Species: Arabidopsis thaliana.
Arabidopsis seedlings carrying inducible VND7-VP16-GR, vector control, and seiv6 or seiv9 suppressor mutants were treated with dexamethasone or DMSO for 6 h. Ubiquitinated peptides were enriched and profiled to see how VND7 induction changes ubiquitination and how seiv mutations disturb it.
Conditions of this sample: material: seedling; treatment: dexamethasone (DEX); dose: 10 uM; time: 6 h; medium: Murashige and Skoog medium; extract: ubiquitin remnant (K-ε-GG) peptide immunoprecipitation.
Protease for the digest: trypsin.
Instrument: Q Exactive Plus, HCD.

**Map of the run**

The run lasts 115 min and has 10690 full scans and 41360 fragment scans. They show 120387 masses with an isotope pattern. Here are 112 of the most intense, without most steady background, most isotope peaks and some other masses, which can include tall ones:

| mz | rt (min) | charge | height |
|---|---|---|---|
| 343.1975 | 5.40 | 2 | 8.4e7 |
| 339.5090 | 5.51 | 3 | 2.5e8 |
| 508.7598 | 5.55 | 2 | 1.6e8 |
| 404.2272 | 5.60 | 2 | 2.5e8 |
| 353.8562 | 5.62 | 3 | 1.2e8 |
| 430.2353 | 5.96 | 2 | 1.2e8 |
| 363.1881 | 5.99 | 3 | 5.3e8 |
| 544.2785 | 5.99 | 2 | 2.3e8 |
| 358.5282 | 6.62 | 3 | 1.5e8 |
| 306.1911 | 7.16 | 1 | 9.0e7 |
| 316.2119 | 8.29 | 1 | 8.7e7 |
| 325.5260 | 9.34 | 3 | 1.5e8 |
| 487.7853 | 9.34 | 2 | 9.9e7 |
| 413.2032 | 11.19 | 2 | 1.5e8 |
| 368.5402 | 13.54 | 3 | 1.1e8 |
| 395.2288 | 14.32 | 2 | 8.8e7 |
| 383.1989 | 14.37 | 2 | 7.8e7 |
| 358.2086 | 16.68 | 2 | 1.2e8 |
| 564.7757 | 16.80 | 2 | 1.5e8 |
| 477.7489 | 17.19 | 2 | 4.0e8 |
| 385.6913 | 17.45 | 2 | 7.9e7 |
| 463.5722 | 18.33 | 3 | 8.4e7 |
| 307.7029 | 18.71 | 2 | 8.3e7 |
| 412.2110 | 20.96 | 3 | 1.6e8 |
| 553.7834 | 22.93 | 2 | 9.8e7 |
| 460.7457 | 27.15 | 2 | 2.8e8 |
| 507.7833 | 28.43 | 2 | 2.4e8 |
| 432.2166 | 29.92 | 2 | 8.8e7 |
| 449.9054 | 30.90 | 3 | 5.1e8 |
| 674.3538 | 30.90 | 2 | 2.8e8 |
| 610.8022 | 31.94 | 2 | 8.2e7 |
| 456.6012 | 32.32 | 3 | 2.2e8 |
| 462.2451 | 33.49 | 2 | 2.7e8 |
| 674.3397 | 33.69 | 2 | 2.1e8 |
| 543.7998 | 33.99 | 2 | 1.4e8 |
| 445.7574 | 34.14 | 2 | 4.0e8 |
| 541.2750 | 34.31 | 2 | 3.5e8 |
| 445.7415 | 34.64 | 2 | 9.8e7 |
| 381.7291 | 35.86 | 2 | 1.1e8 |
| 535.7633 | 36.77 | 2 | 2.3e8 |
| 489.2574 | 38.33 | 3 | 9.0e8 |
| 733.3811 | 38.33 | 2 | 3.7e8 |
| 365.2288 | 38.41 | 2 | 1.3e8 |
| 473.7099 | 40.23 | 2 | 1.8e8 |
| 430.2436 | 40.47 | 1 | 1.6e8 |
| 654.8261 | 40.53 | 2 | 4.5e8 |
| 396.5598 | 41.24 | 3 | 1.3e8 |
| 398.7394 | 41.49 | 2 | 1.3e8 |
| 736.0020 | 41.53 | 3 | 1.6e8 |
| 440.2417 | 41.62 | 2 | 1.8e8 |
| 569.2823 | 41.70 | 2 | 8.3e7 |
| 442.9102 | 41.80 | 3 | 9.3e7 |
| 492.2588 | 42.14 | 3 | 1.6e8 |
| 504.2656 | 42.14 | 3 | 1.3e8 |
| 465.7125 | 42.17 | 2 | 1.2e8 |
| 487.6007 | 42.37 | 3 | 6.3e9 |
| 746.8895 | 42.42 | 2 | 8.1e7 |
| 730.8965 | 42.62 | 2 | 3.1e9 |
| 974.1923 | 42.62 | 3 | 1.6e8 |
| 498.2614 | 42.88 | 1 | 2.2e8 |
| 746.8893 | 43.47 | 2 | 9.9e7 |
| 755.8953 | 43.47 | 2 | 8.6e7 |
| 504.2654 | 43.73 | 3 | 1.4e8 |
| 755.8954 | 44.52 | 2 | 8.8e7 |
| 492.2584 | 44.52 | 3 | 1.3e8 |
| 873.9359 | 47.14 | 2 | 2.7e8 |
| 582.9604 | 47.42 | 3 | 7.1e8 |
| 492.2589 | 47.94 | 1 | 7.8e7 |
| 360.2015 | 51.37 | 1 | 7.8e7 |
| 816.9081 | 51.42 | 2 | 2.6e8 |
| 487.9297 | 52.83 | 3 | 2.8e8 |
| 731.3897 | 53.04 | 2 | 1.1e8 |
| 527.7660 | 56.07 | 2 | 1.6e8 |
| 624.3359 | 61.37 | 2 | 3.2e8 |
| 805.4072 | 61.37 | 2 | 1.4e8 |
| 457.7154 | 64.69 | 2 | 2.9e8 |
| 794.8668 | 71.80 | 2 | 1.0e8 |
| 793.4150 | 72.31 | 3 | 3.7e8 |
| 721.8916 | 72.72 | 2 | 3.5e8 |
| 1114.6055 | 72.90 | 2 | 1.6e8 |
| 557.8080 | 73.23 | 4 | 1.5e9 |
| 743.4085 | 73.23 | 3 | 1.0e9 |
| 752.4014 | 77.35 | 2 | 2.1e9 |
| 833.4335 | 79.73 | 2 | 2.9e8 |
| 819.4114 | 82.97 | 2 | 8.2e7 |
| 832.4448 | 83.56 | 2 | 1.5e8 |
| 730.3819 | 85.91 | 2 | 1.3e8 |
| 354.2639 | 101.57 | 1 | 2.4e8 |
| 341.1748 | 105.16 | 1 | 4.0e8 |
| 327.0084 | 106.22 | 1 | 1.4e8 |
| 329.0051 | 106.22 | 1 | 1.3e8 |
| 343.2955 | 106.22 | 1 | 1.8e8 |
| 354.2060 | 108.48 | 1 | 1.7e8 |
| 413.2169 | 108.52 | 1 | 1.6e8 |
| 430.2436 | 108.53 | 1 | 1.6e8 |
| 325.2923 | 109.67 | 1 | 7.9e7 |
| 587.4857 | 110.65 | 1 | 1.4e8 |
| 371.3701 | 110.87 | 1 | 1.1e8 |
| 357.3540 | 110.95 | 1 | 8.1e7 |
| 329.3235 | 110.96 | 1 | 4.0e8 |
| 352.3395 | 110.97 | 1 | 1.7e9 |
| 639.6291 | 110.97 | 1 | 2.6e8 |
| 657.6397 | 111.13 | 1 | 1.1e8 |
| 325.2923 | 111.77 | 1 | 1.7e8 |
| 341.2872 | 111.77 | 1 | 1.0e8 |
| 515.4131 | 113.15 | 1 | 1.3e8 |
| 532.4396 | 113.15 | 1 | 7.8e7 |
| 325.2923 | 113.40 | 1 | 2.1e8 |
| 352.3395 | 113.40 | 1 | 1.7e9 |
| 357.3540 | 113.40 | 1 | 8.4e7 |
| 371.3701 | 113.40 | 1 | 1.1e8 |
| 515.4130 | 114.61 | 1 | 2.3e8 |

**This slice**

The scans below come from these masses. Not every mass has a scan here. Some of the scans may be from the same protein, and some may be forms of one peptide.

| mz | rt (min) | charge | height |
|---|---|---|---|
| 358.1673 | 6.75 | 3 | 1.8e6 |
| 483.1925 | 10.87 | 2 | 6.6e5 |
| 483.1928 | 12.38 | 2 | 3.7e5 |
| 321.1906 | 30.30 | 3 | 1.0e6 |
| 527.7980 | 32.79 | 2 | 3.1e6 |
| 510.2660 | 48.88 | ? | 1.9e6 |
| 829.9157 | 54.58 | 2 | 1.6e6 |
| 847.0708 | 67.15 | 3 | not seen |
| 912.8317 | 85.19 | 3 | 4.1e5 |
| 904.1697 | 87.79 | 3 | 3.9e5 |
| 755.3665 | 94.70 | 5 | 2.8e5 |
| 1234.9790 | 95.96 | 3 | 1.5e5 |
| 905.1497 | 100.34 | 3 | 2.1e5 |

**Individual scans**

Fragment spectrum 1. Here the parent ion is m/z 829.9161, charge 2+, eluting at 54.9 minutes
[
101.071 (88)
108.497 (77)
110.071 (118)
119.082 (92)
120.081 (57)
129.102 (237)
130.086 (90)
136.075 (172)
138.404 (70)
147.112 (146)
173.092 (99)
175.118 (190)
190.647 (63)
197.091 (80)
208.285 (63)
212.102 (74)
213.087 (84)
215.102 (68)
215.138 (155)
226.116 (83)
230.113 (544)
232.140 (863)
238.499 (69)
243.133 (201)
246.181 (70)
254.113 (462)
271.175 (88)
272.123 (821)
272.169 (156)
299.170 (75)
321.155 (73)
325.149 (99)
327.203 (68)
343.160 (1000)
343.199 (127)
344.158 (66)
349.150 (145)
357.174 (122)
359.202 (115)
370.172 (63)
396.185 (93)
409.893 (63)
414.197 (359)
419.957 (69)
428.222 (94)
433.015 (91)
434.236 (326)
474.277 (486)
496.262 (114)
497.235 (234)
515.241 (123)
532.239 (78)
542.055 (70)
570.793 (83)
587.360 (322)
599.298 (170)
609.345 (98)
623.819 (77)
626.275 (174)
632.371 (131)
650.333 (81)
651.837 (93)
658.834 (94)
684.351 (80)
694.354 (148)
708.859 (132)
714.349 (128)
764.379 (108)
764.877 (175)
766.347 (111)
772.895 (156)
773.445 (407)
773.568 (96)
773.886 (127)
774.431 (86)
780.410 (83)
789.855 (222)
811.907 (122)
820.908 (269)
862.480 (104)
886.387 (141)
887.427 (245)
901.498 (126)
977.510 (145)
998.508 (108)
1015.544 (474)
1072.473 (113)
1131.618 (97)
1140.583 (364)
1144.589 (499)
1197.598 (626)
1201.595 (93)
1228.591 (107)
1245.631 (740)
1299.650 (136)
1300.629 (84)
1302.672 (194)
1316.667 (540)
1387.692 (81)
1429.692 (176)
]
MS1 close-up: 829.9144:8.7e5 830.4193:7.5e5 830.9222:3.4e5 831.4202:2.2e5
Match: [+42.0106]-ATGAATENQWLK[+114.0429]GR [0.99]
Fragment ions:
ion	m/z
b4	343.160
y2	232.140
b3	272.123
y9	1245.631
internal TGA	230.113
y10	1316.667
y8	1144.589
y3	474.277
y7	1015.544
b3-H2O	254.113
y5	773.445
b5	414.197
y4	587.360
precursor-H2O^2+	820.908
b6-H2O	497.235
y1	175.118
y13-NH3^2+	764.877
b7-H2O	626.275
y11^2+	694.354
b9	886.387
y10-NH3	1299.650
b12^2+	714.349
y6	901.498
b6	515.241
b10	1072.473
y13-H2O^2+	764.379
y7-NH3	998.508
internal AT	173.092
b4-H2O	325.149
y10^2+	658.834
b5-H2O	396.185
imm. Q	101.071
y11	1387.692
b2-H2O	197.091
internal TGA-H2O	212.102
b2	215.102

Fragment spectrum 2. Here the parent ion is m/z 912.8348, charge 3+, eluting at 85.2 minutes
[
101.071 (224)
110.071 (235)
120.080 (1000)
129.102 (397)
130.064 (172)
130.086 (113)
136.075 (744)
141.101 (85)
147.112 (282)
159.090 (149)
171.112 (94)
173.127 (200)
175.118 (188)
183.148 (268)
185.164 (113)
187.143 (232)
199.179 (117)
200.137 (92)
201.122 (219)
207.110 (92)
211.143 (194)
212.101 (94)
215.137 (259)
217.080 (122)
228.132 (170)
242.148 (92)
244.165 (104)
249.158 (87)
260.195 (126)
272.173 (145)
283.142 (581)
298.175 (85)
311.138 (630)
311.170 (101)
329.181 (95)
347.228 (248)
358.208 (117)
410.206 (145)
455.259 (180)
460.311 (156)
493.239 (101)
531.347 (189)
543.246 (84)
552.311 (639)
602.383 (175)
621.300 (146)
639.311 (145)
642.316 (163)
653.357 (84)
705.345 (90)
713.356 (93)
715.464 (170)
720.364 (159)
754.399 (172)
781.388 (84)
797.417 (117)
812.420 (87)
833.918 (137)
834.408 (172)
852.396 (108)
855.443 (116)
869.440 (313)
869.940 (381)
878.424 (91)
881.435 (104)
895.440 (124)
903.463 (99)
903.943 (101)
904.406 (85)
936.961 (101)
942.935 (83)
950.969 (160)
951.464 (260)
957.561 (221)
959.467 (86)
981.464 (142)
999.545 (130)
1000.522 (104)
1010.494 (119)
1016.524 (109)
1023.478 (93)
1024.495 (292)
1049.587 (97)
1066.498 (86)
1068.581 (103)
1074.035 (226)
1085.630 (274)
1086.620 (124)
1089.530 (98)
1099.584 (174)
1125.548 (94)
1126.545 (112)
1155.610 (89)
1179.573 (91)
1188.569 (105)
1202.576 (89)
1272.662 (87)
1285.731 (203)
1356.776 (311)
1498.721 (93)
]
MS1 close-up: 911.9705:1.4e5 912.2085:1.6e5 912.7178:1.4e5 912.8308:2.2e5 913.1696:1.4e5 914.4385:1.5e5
Match: FYVQTVGDQK[+114.0429]VASIQNQLAALSLK selected as M+1 [0.99]
Fragment ions:
ion	m/z
imm. F	120.080
imm. Y	136.075
b2	311.138
a2	283.142
y1-H2O	129.102
y13	1356.776
y1	147.112
y10	1085.630
y3	347.228
imm. Q	101.071
y9	957.561
y12	1285.731
y5	531.347
y6	602.383
y7	715.464
b6-H2O	720.364
y4	460.311
b5-H2O	621.300
b3	410.206
b5	639.311
y18^2+	999.545
y2	260.195
y1-NH3	130.086
b15-NH3^2+	881.435
internal VQT-H2O	311.170
internal VQT	329.181
internal GDQK[+114.0429]	543.246

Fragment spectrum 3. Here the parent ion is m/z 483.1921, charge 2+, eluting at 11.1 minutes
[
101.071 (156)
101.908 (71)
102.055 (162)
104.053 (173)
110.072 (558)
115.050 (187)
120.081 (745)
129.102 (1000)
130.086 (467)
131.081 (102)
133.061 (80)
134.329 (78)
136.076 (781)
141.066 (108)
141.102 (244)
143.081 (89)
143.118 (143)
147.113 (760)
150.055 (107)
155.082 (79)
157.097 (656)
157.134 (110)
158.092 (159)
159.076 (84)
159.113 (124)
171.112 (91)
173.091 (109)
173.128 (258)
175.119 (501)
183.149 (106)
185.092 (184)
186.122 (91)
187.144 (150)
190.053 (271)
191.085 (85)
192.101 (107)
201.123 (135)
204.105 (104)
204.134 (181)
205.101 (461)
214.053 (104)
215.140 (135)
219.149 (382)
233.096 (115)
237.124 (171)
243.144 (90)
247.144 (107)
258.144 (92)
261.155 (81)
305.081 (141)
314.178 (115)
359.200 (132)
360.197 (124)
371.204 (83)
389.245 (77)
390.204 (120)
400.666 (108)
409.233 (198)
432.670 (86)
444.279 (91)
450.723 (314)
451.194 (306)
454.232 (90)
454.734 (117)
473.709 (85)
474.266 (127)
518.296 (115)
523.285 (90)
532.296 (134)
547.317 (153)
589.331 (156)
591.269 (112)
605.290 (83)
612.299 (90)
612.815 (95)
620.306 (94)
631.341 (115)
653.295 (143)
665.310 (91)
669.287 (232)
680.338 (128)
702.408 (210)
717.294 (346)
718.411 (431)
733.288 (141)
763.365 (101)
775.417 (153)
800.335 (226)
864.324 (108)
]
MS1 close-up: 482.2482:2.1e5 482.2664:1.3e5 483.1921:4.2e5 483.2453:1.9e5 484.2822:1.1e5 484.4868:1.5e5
Match: TMEM[+15.9949]M[+15.9949]YK [0.85]
Fragment ions:
ion	m/z
y1-H2O	129.102
imm. Y	136.076
y1	147.113
y1-NH3	130.086
a2	205.101
precursor-CH4SO^2+	451.194
y5-CH4SO	669.287
y6-CH4SO	800.335
imm. M	104.053
imm. E	102.055
y5	733.288
b2	233.096
y6	864.324
y6^2+	432.670

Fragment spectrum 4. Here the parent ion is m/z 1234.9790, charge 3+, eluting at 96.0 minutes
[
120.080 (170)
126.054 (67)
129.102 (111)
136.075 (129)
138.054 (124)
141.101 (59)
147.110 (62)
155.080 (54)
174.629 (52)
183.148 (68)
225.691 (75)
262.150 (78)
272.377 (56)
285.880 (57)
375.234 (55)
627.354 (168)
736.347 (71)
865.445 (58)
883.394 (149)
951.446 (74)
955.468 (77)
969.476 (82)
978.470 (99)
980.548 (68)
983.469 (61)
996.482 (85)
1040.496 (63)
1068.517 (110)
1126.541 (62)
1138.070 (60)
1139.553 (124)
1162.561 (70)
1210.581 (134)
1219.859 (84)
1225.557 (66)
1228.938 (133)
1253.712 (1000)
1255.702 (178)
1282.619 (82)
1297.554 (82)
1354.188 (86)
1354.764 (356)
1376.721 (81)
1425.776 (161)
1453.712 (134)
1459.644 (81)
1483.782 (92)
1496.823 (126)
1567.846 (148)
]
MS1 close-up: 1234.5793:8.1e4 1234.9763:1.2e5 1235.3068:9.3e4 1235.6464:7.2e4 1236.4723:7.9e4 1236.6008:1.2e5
Match: VMDFGSVFLPSPTK[+114.0429]GDTAVAAAATPGANIAELIISR selected as M+1 [0.60]
Fragment ions:
ion	m/z
y12	1253.712
y13	1354.764
imm. F	120.080
y12^2+	627.354
y14	1425.776
b8	883.394
y31-H2O^2+	1567.846
precursor-NH3^3+	1228.938
y15	1496.823
b9-H2O	978.470
y29^2+	1483.782
b9	996.482
y2	262.150
b11-H2O	1162.561
y3	375.234
internal PG	155.080

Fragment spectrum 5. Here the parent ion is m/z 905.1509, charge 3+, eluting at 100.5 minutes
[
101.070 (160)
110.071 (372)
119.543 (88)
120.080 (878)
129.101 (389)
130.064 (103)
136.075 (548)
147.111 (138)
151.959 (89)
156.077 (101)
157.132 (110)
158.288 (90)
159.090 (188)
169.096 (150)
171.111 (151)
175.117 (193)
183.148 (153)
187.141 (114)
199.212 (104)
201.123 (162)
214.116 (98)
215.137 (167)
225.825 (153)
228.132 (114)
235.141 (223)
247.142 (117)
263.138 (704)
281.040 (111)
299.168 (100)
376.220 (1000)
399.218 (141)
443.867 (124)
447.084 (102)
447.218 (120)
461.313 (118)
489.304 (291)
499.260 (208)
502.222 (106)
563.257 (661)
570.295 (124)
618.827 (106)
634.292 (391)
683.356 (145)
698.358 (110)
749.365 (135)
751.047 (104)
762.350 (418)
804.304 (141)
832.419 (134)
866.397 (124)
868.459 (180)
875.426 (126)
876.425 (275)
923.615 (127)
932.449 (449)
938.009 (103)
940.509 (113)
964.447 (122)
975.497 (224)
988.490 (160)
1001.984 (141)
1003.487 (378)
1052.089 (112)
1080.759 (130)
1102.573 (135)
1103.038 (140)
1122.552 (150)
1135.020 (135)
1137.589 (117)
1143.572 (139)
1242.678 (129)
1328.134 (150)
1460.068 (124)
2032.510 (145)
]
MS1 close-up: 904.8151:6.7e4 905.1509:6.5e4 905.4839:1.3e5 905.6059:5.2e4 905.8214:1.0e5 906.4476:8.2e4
Match: VYLLPEFQFVQVFVAGLQAPSM[+15.9949]GR selected as M+1 [0.95]
Fragment ions:
ion	m/z
b3	376.220
imm. F	120.080
b2	263.138
y5	563.257
imm. Y	136.075
y9	932.449
y7	762.350
y6	634.292
y10	1003.487
b4	489.304
y8 13C	876.425
a2	235.141
y5-CH4SO	499.260
y1	175.117
y9-CH4SO	868.459
imm. Q	101.070
internal VA	171.111
internal AP	169.096
y8	875.426
y6-CH4SO	570.295
internal FV	247.142
b9	1137.589
internal VQ	228.132
internal PEFQ	502.222
internal GLQ	299.168

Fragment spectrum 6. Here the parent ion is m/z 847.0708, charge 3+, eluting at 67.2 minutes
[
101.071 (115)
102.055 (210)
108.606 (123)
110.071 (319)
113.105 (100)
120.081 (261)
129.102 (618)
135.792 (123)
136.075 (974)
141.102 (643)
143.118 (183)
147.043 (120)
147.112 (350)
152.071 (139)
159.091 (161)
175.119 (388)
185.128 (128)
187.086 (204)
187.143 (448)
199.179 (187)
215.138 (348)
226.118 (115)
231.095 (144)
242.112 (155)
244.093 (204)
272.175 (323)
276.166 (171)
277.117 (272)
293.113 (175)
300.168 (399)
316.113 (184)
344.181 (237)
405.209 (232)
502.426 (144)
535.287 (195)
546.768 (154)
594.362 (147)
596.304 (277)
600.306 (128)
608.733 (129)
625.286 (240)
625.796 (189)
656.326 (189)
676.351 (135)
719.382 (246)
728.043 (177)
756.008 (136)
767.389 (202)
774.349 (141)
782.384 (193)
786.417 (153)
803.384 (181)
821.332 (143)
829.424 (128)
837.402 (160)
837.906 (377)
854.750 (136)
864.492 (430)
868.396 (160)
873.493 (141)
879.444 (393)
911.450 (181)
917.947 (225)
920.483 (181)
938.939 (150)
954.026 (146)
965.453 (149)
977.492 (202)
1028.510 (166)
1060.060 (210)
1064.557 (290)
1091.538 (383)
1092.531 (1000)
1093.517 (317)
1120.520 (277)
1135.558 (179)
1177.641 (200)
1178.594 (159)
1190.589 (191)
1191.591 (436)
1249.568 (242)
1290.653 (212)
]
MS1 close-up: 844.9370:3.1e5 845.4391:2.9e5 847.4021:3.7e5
Match: IWENYVEGEEVVN[+0.9840]GSSK[+114.0429]VETR [0.80]
Fragment ions:
ion	m/z
y9	1092.531
imm. Y	136.075
y10	1191.591
b2	300.168
y1	175.119
a2	272.175
y10^2+	596.304
y19^2+	1120.520
y3	405.209
y11	1290.653
imm. E	102.055
y8	977.492
internal EGE	316.113
y7	920.483
y14^2+	803.384
y2	276.166
imm. W	159.091
y9^2+	546.768

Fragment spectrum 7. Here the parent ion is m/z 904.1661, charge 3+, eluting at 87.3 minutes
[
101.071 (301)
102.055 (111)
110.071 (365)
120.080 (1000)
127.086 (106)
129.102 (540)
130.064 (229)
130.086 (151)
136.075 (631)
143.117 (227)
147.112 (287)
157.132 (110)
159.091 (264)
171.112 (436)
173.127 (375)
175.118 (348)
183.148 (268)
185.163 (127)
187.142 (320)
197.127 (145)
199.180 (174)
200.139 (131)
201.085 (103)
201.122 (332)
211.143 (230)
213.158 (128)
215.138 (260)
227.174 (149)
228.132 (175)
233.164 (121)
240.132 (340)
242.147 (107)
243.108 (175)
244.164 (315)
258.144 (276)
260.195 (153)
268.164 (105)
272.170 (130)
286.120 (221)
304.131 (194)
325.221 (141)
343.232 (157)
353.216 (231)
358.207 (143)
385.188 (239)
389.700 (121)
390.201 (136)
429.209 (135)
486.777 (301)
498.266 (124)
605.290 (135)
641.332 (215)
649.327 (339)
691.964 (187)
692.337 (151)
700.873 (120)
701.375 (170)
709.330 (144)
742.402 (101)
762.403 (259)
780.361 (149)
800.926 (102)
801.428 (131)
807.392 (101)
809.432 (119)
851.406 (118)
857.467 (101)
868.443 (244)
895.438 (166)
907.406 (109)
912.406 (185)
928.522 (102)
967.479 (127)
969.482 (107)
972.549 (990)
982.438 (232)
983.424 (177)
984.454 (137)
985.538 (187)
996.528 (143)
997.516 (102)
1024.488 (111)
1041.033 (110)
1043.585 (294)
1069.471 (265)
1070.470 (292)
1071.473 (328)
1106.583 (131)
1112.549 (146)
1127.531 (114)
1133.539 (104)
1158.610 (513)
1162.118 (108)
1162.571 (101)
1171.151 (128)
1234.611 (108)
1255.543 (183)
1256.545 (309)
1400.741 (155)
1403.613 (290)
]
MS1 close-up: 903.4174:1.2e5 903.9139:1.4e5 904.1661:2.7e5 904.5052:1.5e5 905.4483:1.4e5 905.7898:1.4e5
Match: VASIQN[+0.9840]QLAALSLK[+114.0429]DAPIIGSFNPK [0.55] / VASIQNQ[+0.9840]LAALSLK[+114.0429]DAPIIGSFNPK [0.10] / VASIQNQLAALSLK[+114.0429]DAPIIGSFNPK selected as M+1 [0.10] / VASIQ[+0.9840]NQLAALSLK[+114.0429]DAPIIGSFNPK [0.10]
Fragment ions, assuming the first:
ion	m/z
imm. F	120.080
y9	972.549
y1-H2O	129.102
y11	1158.610
b2	171.112
b3-H2O	240.132
y6	649.327
y2	244.164
imm. Q	101.071
y9^2+	486.777
y10	1043.585
y1	147.112
b3	258.144
y7	762.403
b4-H2O	353.216
a2	143.117
y12^2+ 13C	701.375
y12	1400.741
y1-NH3	130.086
y3	358.207
internal K[+114.0429]DA	429.209
y14^2+ 13C	801.428
y20^2+	1106.583
y12^2+	700.873
y21-NH3^2+	1162.118
y14^2+	800.926
b10	997.516
y17^2+	928.522
y15^2+	857.467

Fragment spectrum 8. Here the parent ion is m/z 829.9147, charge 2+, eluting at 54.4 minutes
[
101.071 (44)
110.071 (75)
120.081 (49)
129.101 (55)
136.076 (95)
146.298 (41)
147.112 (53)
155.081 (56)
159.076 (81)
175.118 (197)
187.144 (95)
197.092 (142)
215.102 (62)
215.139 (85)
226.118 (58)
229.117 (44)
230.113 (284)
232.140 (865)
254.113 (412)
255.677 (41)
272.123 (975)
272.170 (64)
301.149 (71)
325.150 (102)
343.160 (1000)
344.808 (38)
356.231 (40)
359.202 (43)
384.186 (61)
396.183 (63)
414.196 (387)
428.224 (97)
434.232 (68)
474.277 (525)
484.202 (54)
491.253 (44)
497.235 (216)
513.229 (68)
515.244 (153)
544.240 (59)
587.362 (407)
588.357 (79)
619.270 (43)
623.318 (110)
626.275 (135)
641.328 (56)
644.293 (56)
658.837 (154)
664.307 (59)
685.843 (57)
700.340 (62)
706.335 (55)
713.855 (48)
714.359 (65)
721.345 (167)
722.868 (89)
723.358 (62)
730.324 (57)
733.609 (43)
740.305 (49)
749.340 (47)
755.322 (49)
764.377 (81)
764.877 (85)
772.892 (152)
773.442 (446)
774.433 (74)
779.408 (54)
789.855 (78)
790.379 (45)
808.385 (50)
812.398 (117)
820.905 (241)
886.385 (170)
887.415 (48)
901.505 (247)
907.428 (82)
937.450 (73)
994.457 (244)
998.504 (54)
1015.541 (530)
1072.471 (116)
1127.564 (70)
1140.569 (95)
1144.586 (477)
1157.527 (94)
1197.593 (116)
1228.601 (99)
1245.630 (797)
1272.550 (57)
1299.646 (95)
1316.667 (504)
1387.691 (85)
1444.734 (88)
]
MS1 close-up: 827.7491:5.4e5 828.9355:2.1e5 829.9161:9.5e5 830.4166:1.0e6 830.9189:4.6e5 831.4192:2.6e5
The same precursor as scan 1. Shared peaks include scan 1's y5, y6, y7, y8, y9, y10, y10^2+ and y11.
Match: [+42.0106]-ATGAATENQWLK[+114.0429]GR [0.99]
Fragment ions:
ion	m/z
b4	343.160
b3	272.123
y2	232.140
y9	1245.630
y7	1015.541
y3	474.277
y10	1316.667
y8	1144.586
y5	773.442
b3-H2O	254.113
y4	587.362
b5	414.196
internal TGA	230.113
y6	901.505
precursor-H2O^2+	820.905
b6-H2O	497.235
y1	175.118
b9	886.385
y10^2+	658.837
b6	515.244
b2-H2O	197.092
b7-H2O	626.275
b10	1072.471
y9^2+	623.318
b4-H2O	325.150
y9-NH3	1228.601
y10-NH3	1299.646
y12^2+	722.868
y12	1444.734
y13-NH3^2+	764.877
y11	1387.691
internal TG	159.076
y13-H2O^2+	764.377
internal TGAA	301.149
y8-NH3	1127.564
b12^2+	714.359
b5-H2O	396.183
b2	215.102
y11-NH3^2+	685.843
b7	644.293
y7-NH3	998.504
y12-H2O^2+	713.855
imm. Q	101.071
internal LK[+114.0429]	356.231

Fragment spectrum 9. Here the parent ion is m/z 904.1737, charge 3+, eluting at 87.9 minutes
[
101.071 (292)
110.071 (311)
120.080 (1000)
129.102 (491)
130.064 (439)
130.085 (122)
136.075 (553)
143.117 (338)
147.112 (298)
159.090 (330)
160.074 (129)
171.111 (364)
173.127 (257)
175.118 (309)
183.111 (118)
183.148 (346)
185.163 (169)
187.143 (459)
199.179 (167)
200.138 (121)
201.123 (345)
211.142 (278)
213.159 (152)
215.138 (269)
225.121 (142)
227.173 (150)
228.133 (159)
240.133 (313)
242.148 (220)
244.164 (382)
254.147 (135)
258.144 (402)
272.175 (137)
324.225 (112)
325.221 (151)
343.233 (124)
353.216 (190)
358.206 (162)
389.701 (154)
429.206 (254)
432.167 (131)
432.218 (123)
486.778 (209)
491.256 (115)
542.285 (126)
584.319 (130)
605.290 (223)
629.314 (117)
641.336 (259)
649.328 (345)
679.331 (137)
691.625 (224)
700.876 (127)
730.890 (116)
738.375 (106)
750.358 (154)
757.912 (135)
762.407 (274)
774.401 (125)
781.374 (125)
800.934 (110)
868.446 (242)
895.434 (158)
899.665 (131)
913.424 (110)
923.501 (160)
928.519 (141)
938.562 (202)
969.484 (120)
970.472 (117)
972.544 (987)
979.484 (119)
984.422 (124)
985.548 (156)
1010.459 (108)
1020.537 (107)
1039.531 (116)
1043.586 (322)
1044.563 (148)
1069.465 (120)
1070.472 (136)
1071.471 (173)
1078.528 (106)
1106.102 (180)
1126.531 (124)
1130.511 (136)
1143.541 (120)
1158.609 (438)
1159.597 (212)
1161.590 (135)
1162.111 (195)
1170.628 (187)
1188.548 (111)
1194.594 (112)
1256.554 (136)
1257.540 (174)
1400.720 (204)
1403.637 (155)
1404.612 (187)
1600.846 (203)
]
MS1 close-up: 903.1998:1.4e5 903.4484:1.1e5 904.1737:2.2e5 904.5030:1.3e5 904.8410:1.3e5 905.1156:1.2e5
Match: VASIQNQLAALSLK[+114.0429]DAPIIGSFNPK selected as M+1 [0.95]
Fragment ions:
ion	m/z
imm. F	120.080
y9	972.544
y1-H2O	129.102
y11	1158.609
b3	258.144
y2	244.164
b2	171.111
y6	649.328
a2	143.117
y10	1043.586
b3-H2O	240.133
y1	147.112
imm. Q	101.071
y7	762.407
internal K[+114.0429]DA	429.206
y9^2+	486.778
y14	1600.846
b4-H2O	353.216
y20^2+	1106.102
y3	358.206
y17^2+	928.519
y12^2+	700.876
y1-NH3	130.085
internal PII	324.225
y14^2+	800.934

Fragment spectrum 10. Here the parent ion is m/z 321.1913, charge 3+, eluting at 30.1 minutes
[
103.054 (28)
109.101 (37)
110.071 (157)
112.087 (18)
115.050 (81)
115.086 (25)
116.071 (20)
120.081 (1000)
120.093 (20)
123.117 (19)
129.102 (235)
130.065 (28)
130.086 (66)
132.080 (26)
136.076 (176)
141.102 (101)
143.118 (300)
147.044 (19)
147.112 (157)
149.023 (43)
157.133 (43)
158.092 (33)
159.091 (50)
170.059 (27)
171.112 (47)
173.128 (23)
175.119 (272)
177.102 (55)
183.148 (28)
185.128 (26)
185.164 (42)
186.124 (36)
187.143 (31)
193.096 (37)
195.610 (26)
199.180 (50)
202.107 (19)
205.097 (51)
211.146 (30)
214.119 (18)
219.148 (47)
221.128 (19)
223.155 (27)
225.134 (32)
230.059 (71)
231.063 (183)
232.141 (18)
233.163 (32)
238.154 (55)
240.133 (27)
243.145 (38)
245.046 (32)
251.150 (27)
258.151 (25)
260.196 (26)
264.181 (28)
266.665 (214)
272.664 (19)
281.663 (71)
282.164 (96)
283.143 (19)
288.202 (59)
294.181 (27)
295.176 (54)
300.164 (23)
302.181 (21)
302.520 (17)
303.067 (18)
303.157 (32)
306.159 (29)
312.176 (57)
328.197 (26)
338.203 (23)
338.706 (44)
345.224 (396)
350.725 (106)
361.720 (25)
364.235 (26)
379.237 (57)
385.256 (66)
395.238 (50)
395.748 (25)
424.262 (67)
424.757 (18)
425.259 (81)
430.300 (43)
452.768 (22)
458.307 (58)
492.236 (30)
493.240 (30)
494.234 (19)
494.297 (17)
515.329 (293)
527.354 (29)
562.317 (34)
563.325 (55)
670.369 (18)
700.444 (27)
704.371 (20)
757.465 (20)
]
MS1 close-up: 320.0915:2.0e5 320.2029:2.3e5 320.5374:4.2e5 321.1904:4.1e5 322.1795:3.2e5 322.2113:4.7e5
Match: FGK[+114.0429]GLGLR [0.99]
Fragment ions:
ion	m/z
imm. F	120.081
y3	345.224
y5	515.329
y1	175.119
y2	288.202
y4	458.307
y6^2+	379.237
a2	177.102
b2	205.097
y1-NH3	158.092
y3-NH3	328.197
b5-H2O^2+	300.164
y6	757.465
imm. R-NH3	112.087

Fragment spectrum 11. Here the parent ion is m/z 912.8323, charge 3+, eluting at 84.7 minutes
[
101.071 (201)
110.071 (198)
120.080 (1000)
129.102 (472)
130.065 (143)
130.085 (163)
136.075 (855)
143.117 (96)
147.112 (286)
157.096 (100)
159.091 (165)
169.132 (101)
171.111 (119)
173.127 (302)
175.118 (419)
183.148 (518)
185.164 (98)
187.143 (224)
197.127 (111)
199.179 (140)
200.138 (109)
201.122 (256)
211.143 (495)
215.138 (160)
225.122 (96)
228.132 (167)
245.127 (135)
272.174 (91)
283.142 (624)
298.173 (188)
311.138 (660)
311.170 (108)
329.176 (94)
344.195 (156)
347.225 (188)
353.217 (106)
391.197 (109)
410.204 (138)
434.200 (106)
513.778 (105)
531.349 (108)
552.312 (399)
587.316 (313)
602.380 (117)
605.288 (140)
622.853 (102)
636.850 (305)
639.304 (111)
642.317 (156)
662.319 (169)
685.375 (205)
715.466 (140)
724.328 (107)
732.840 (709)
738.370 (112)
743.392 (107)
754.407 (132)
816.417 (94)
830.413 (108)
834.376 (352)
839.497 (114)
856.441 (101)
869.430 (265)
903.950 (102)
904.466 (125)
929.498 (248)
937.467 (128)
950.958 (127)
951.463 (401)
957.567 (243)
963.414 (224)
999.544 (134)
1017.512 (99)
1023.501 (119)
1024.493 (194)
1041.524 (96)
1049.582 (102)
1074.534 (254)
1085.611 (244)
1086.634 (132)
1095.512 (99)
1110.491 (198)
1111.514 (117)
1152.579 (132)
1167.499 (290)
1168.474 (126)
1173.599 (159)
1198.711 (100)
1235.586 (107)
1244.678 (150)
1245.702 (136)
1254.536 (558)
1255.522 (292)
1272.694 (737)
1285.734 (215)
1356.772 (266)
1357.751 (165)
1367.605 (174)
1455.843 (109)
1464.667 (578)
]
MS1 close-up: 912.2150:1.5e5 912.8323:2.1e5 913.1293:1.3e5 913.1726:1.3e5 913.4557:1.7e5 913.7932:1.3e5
Match: FYVQTVGDQK[+114.0429]VASIQNQLAALSLK selected as M+1 [0.99]
Fragment ions:
ion	m/z
imm. F	120.080
imm. Y	136.075
b2	311.138
a2	283.142
y1-H2O	129.102
y1	147.112
y13	1356.772
y10	1085.611
y9	957.567
y12	1285.734
imm. Q	101.071
y3	347.225
y1-NH3	130.085
y7	715.466
b3	410.204
y18^2+	999.544
y6	602.380
b6	738.370
b5	639.304
y14	1455.843
internal YVQ	391.197
y5	531.349
y11	1198.711

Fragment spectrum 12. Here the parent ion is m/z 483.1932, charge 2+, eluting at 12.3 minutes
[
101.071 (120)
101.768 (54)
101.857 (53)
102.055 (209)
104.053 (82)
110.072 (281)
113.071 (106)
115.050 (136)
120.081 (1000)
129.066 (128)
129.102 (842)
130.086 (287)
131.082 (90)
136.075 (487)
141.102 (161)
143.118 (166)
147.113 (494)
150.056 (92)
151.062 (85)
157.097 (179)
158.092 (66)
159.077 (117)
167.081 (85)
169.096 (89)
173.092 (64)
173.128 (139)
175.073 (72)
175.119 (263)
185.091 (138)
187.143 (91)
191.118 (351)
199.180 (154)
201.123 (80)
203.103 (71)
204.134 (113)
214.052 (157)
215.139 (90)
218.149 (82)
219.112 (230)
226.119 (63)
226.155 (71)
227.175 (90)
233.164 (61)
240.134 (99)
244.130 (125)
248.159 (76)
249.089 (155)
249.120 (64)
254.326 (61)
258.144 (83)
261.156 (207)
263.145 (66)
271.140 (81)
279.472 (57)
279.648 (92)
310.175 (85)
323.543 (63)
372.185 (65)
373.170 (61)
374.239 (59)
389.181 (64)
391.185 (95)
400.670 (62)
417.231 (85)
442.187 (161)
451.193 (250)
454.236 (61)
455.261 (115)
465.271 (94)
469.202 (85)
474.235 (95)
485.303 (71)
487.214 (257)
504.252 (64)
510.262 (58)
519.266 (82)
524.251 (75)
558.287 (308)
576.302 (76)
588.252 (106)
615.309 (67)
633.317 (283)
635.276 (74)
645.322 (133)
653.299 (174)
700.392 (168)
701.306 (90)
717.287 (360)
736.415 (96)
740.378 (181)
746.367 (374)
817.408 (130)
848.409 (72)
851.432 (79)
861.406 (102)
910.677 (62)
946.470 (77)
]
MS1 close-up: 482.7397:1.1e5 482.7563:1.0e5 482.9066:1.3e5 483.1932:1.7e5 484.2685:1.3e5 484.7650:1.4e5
Match: TM[+15.9949]EM[+15.9949]MYK [0.45] / TM[+15.9949]EMM[+15.9949]YK [0.40]
Fragment ions, assuming the first:
ion	m/z
y1-H2O	129.102
y1	147.113
imm. Y	136.075
y5	717.287
y1-NH3	130.086
precursor-CH4SO^2+	451.193
imm. E	102.055
y5-CH4SO	653.299
b2	249.089
b2-CH4SO	185.091
y4	588.252
y2	310.175
imm. M	104.053
y4-CH4SO	524.251

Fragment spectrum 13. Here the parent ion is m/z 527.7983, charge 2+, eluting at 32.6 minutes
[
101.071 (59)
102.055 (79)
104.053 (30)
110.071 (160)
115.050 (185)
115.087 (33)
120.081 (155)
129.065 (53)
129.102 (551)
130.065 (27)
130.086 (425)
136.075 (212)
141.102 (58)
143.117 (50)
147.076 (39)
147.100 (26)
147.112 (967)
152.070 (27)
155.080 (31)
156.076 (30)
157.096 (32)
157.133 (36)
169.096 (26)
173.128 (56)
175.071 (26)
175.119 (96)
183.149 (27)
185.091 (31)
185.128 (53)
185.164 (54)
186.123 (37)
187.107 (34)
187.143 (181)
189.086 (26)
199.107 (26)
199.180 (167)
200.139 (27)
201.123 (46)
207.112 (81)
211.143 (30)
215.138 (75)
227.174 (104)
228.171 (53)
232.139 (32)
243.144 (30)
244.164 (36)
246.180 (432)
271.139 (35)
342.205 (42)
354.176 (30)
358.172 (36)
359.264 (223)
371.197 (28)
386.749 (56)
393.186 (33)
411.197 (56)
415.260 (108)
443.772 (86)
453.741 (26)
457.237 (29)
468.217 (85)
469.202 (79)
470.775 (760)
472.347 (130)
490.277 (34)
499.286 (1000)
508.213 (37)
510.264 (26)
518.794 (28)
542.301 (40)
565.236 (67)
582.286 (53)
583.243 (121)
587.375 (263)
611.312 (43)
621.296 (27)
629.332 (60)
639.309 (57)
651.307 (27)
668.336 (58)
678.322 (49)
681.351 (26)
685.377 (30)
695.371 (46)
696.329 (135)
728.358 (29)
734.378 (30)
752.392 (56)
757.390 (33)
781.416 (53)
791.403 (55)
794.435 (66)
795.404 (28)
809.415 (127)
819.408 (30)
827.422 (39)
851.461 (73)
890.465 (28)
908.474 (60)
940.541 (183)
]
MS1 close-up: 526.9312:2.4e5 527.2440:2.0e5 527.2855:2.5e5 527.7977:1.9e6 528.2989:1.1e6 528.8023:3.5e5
Match: [-17.0265]-QGGK[+114.0429]DILVK [0.99]
Fragment ions:
ion	m/z
y1	147.112
y1-H2O	129.102
y2	246.180
y1-NH3	130.086
y5	587.375
y3	359.264
b6	696.329
y4	472.347
b7	809.415
b5	583.243
y6^2+	415.260
y7^2+	443.772
b4	468.217
b5-H2O	565.236
b8	908.474
imm. Q	101.071
a6	668.336
b7-H2O	791.403
y2-H2O	228.171
a7	781.416
b6-H2O	678.322
precursor-H2O^2+	518.794
b8-H2O	890.465

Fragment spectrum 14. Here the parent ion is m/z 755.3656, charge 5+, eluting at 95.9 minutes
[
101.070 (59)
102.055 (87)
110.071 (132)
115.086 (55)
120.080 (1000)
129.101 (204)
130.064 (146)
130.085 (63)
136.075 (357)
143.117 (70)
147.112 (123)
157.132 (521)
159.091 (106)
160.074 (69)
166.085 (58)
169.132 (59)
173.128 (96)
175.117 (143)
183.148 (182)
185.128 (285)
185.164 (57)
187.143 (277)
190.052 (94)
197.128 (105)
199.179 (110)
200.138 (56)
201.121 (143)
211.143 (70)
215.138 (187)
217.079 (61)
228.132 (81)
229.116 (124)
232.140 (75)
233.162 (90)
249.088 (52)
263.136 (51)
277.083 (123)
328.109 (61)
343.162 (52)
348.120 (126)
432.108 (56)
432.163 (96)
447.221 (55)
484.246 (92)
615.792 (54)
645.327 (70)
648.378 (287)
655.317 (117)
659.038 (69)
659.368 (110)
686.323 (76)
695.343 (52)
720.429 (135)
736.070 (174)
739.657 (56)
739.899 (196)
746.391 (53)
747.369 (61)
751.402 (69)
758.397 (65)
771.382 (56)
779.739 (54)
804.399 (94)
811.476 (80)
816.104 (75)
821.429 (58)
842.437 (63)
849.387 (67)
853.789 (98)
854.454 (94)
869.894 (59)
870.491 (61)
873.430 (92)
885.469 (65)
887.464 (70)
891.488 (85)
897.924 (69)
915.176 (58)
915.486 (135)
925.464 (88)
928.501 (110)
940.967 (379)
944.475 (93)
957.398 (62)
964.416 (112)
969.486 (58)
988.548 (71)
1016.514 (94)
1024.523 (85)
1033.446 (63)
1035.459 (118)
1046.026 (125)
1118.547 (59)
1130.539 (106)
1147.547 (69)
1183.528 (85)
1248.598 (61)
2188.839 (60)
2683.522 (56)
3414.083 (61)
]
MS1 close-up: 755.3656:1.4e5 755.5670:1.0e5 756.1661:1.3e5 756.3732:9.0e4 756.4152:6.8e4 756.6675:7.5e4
Match: unassigned

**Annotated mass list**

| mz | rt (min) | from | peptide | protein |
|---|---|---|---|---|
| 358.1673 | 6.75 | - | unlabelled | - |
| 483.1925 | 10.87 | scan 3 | TMEM[+15.9949]M[+15.9949]YK | PLDALPHA1 (or a close relative) |
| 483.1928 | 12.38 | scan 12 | TM[+15.9949]EM[+15.9949]MYK (site uncertain) | PLDALPHA1 (or a close relative) |
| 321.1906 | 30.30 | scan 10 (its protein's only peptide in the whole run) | FGK[+114.0429]GLGLR | BRR2A (or a close relative) (rests on one peptide) |
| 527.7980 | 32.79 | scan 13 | [-17.0265]-QGGK[+114.0429]DILVK | PLDALPHA1 (or a close relative) |
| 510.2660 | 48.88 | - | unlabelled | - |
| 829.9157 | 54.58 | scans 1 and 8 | [+42.0106]-ATGAATENQWLK[+114.0429]GR | TSN2 |
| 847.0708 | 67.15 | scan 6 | IWENYVEGEEVVN[+0.9840]GSSK[+114.0429]VETR (uncertain) | TSN2, if the peptide is right |
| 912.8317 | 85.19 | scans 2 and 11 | FYVQTVGDQK[+114.0429]VASIQNQLAALSLK selected as M+1 | TSN2 |
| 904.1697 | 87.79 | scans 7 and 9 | VASIQNQLAALSLK[+114.0429]DAPIIGSFNPK selected as M+1 | TSN2 |
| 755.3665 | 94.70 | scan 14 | unlabelled | - |
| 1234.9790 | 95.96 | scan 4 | VMDFGSVFLPSPTK[+114.0429]GDTAVAAAATPGANIAELIISR selected as M+1 (uncertain) | TSN2, if the peptide is right |
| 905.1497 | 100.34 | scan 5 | VYLLPEFQFVQVFVAGLQAPSM[+15.9949]GR selected as M+1 | TSN2 |

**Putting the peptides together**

- Scans 1, 2, 5, 7, 8, 9 and 11: 4 peptides of Ribonuclease TUDOR 2 (TSN2, Q9FLT0). These scans cover residues 2-15, 205-228 and 746-780 of its 985 residues. Scans 4 and 6 may belong here too.
- Scans 3, 12 and 13: 2 peptides of Phospholipase D alpha 1 (PLDALPHA1, Q38882). These scans cover residues 431-439 and 594-600 of its 810 residues. Each could also come from a close relative.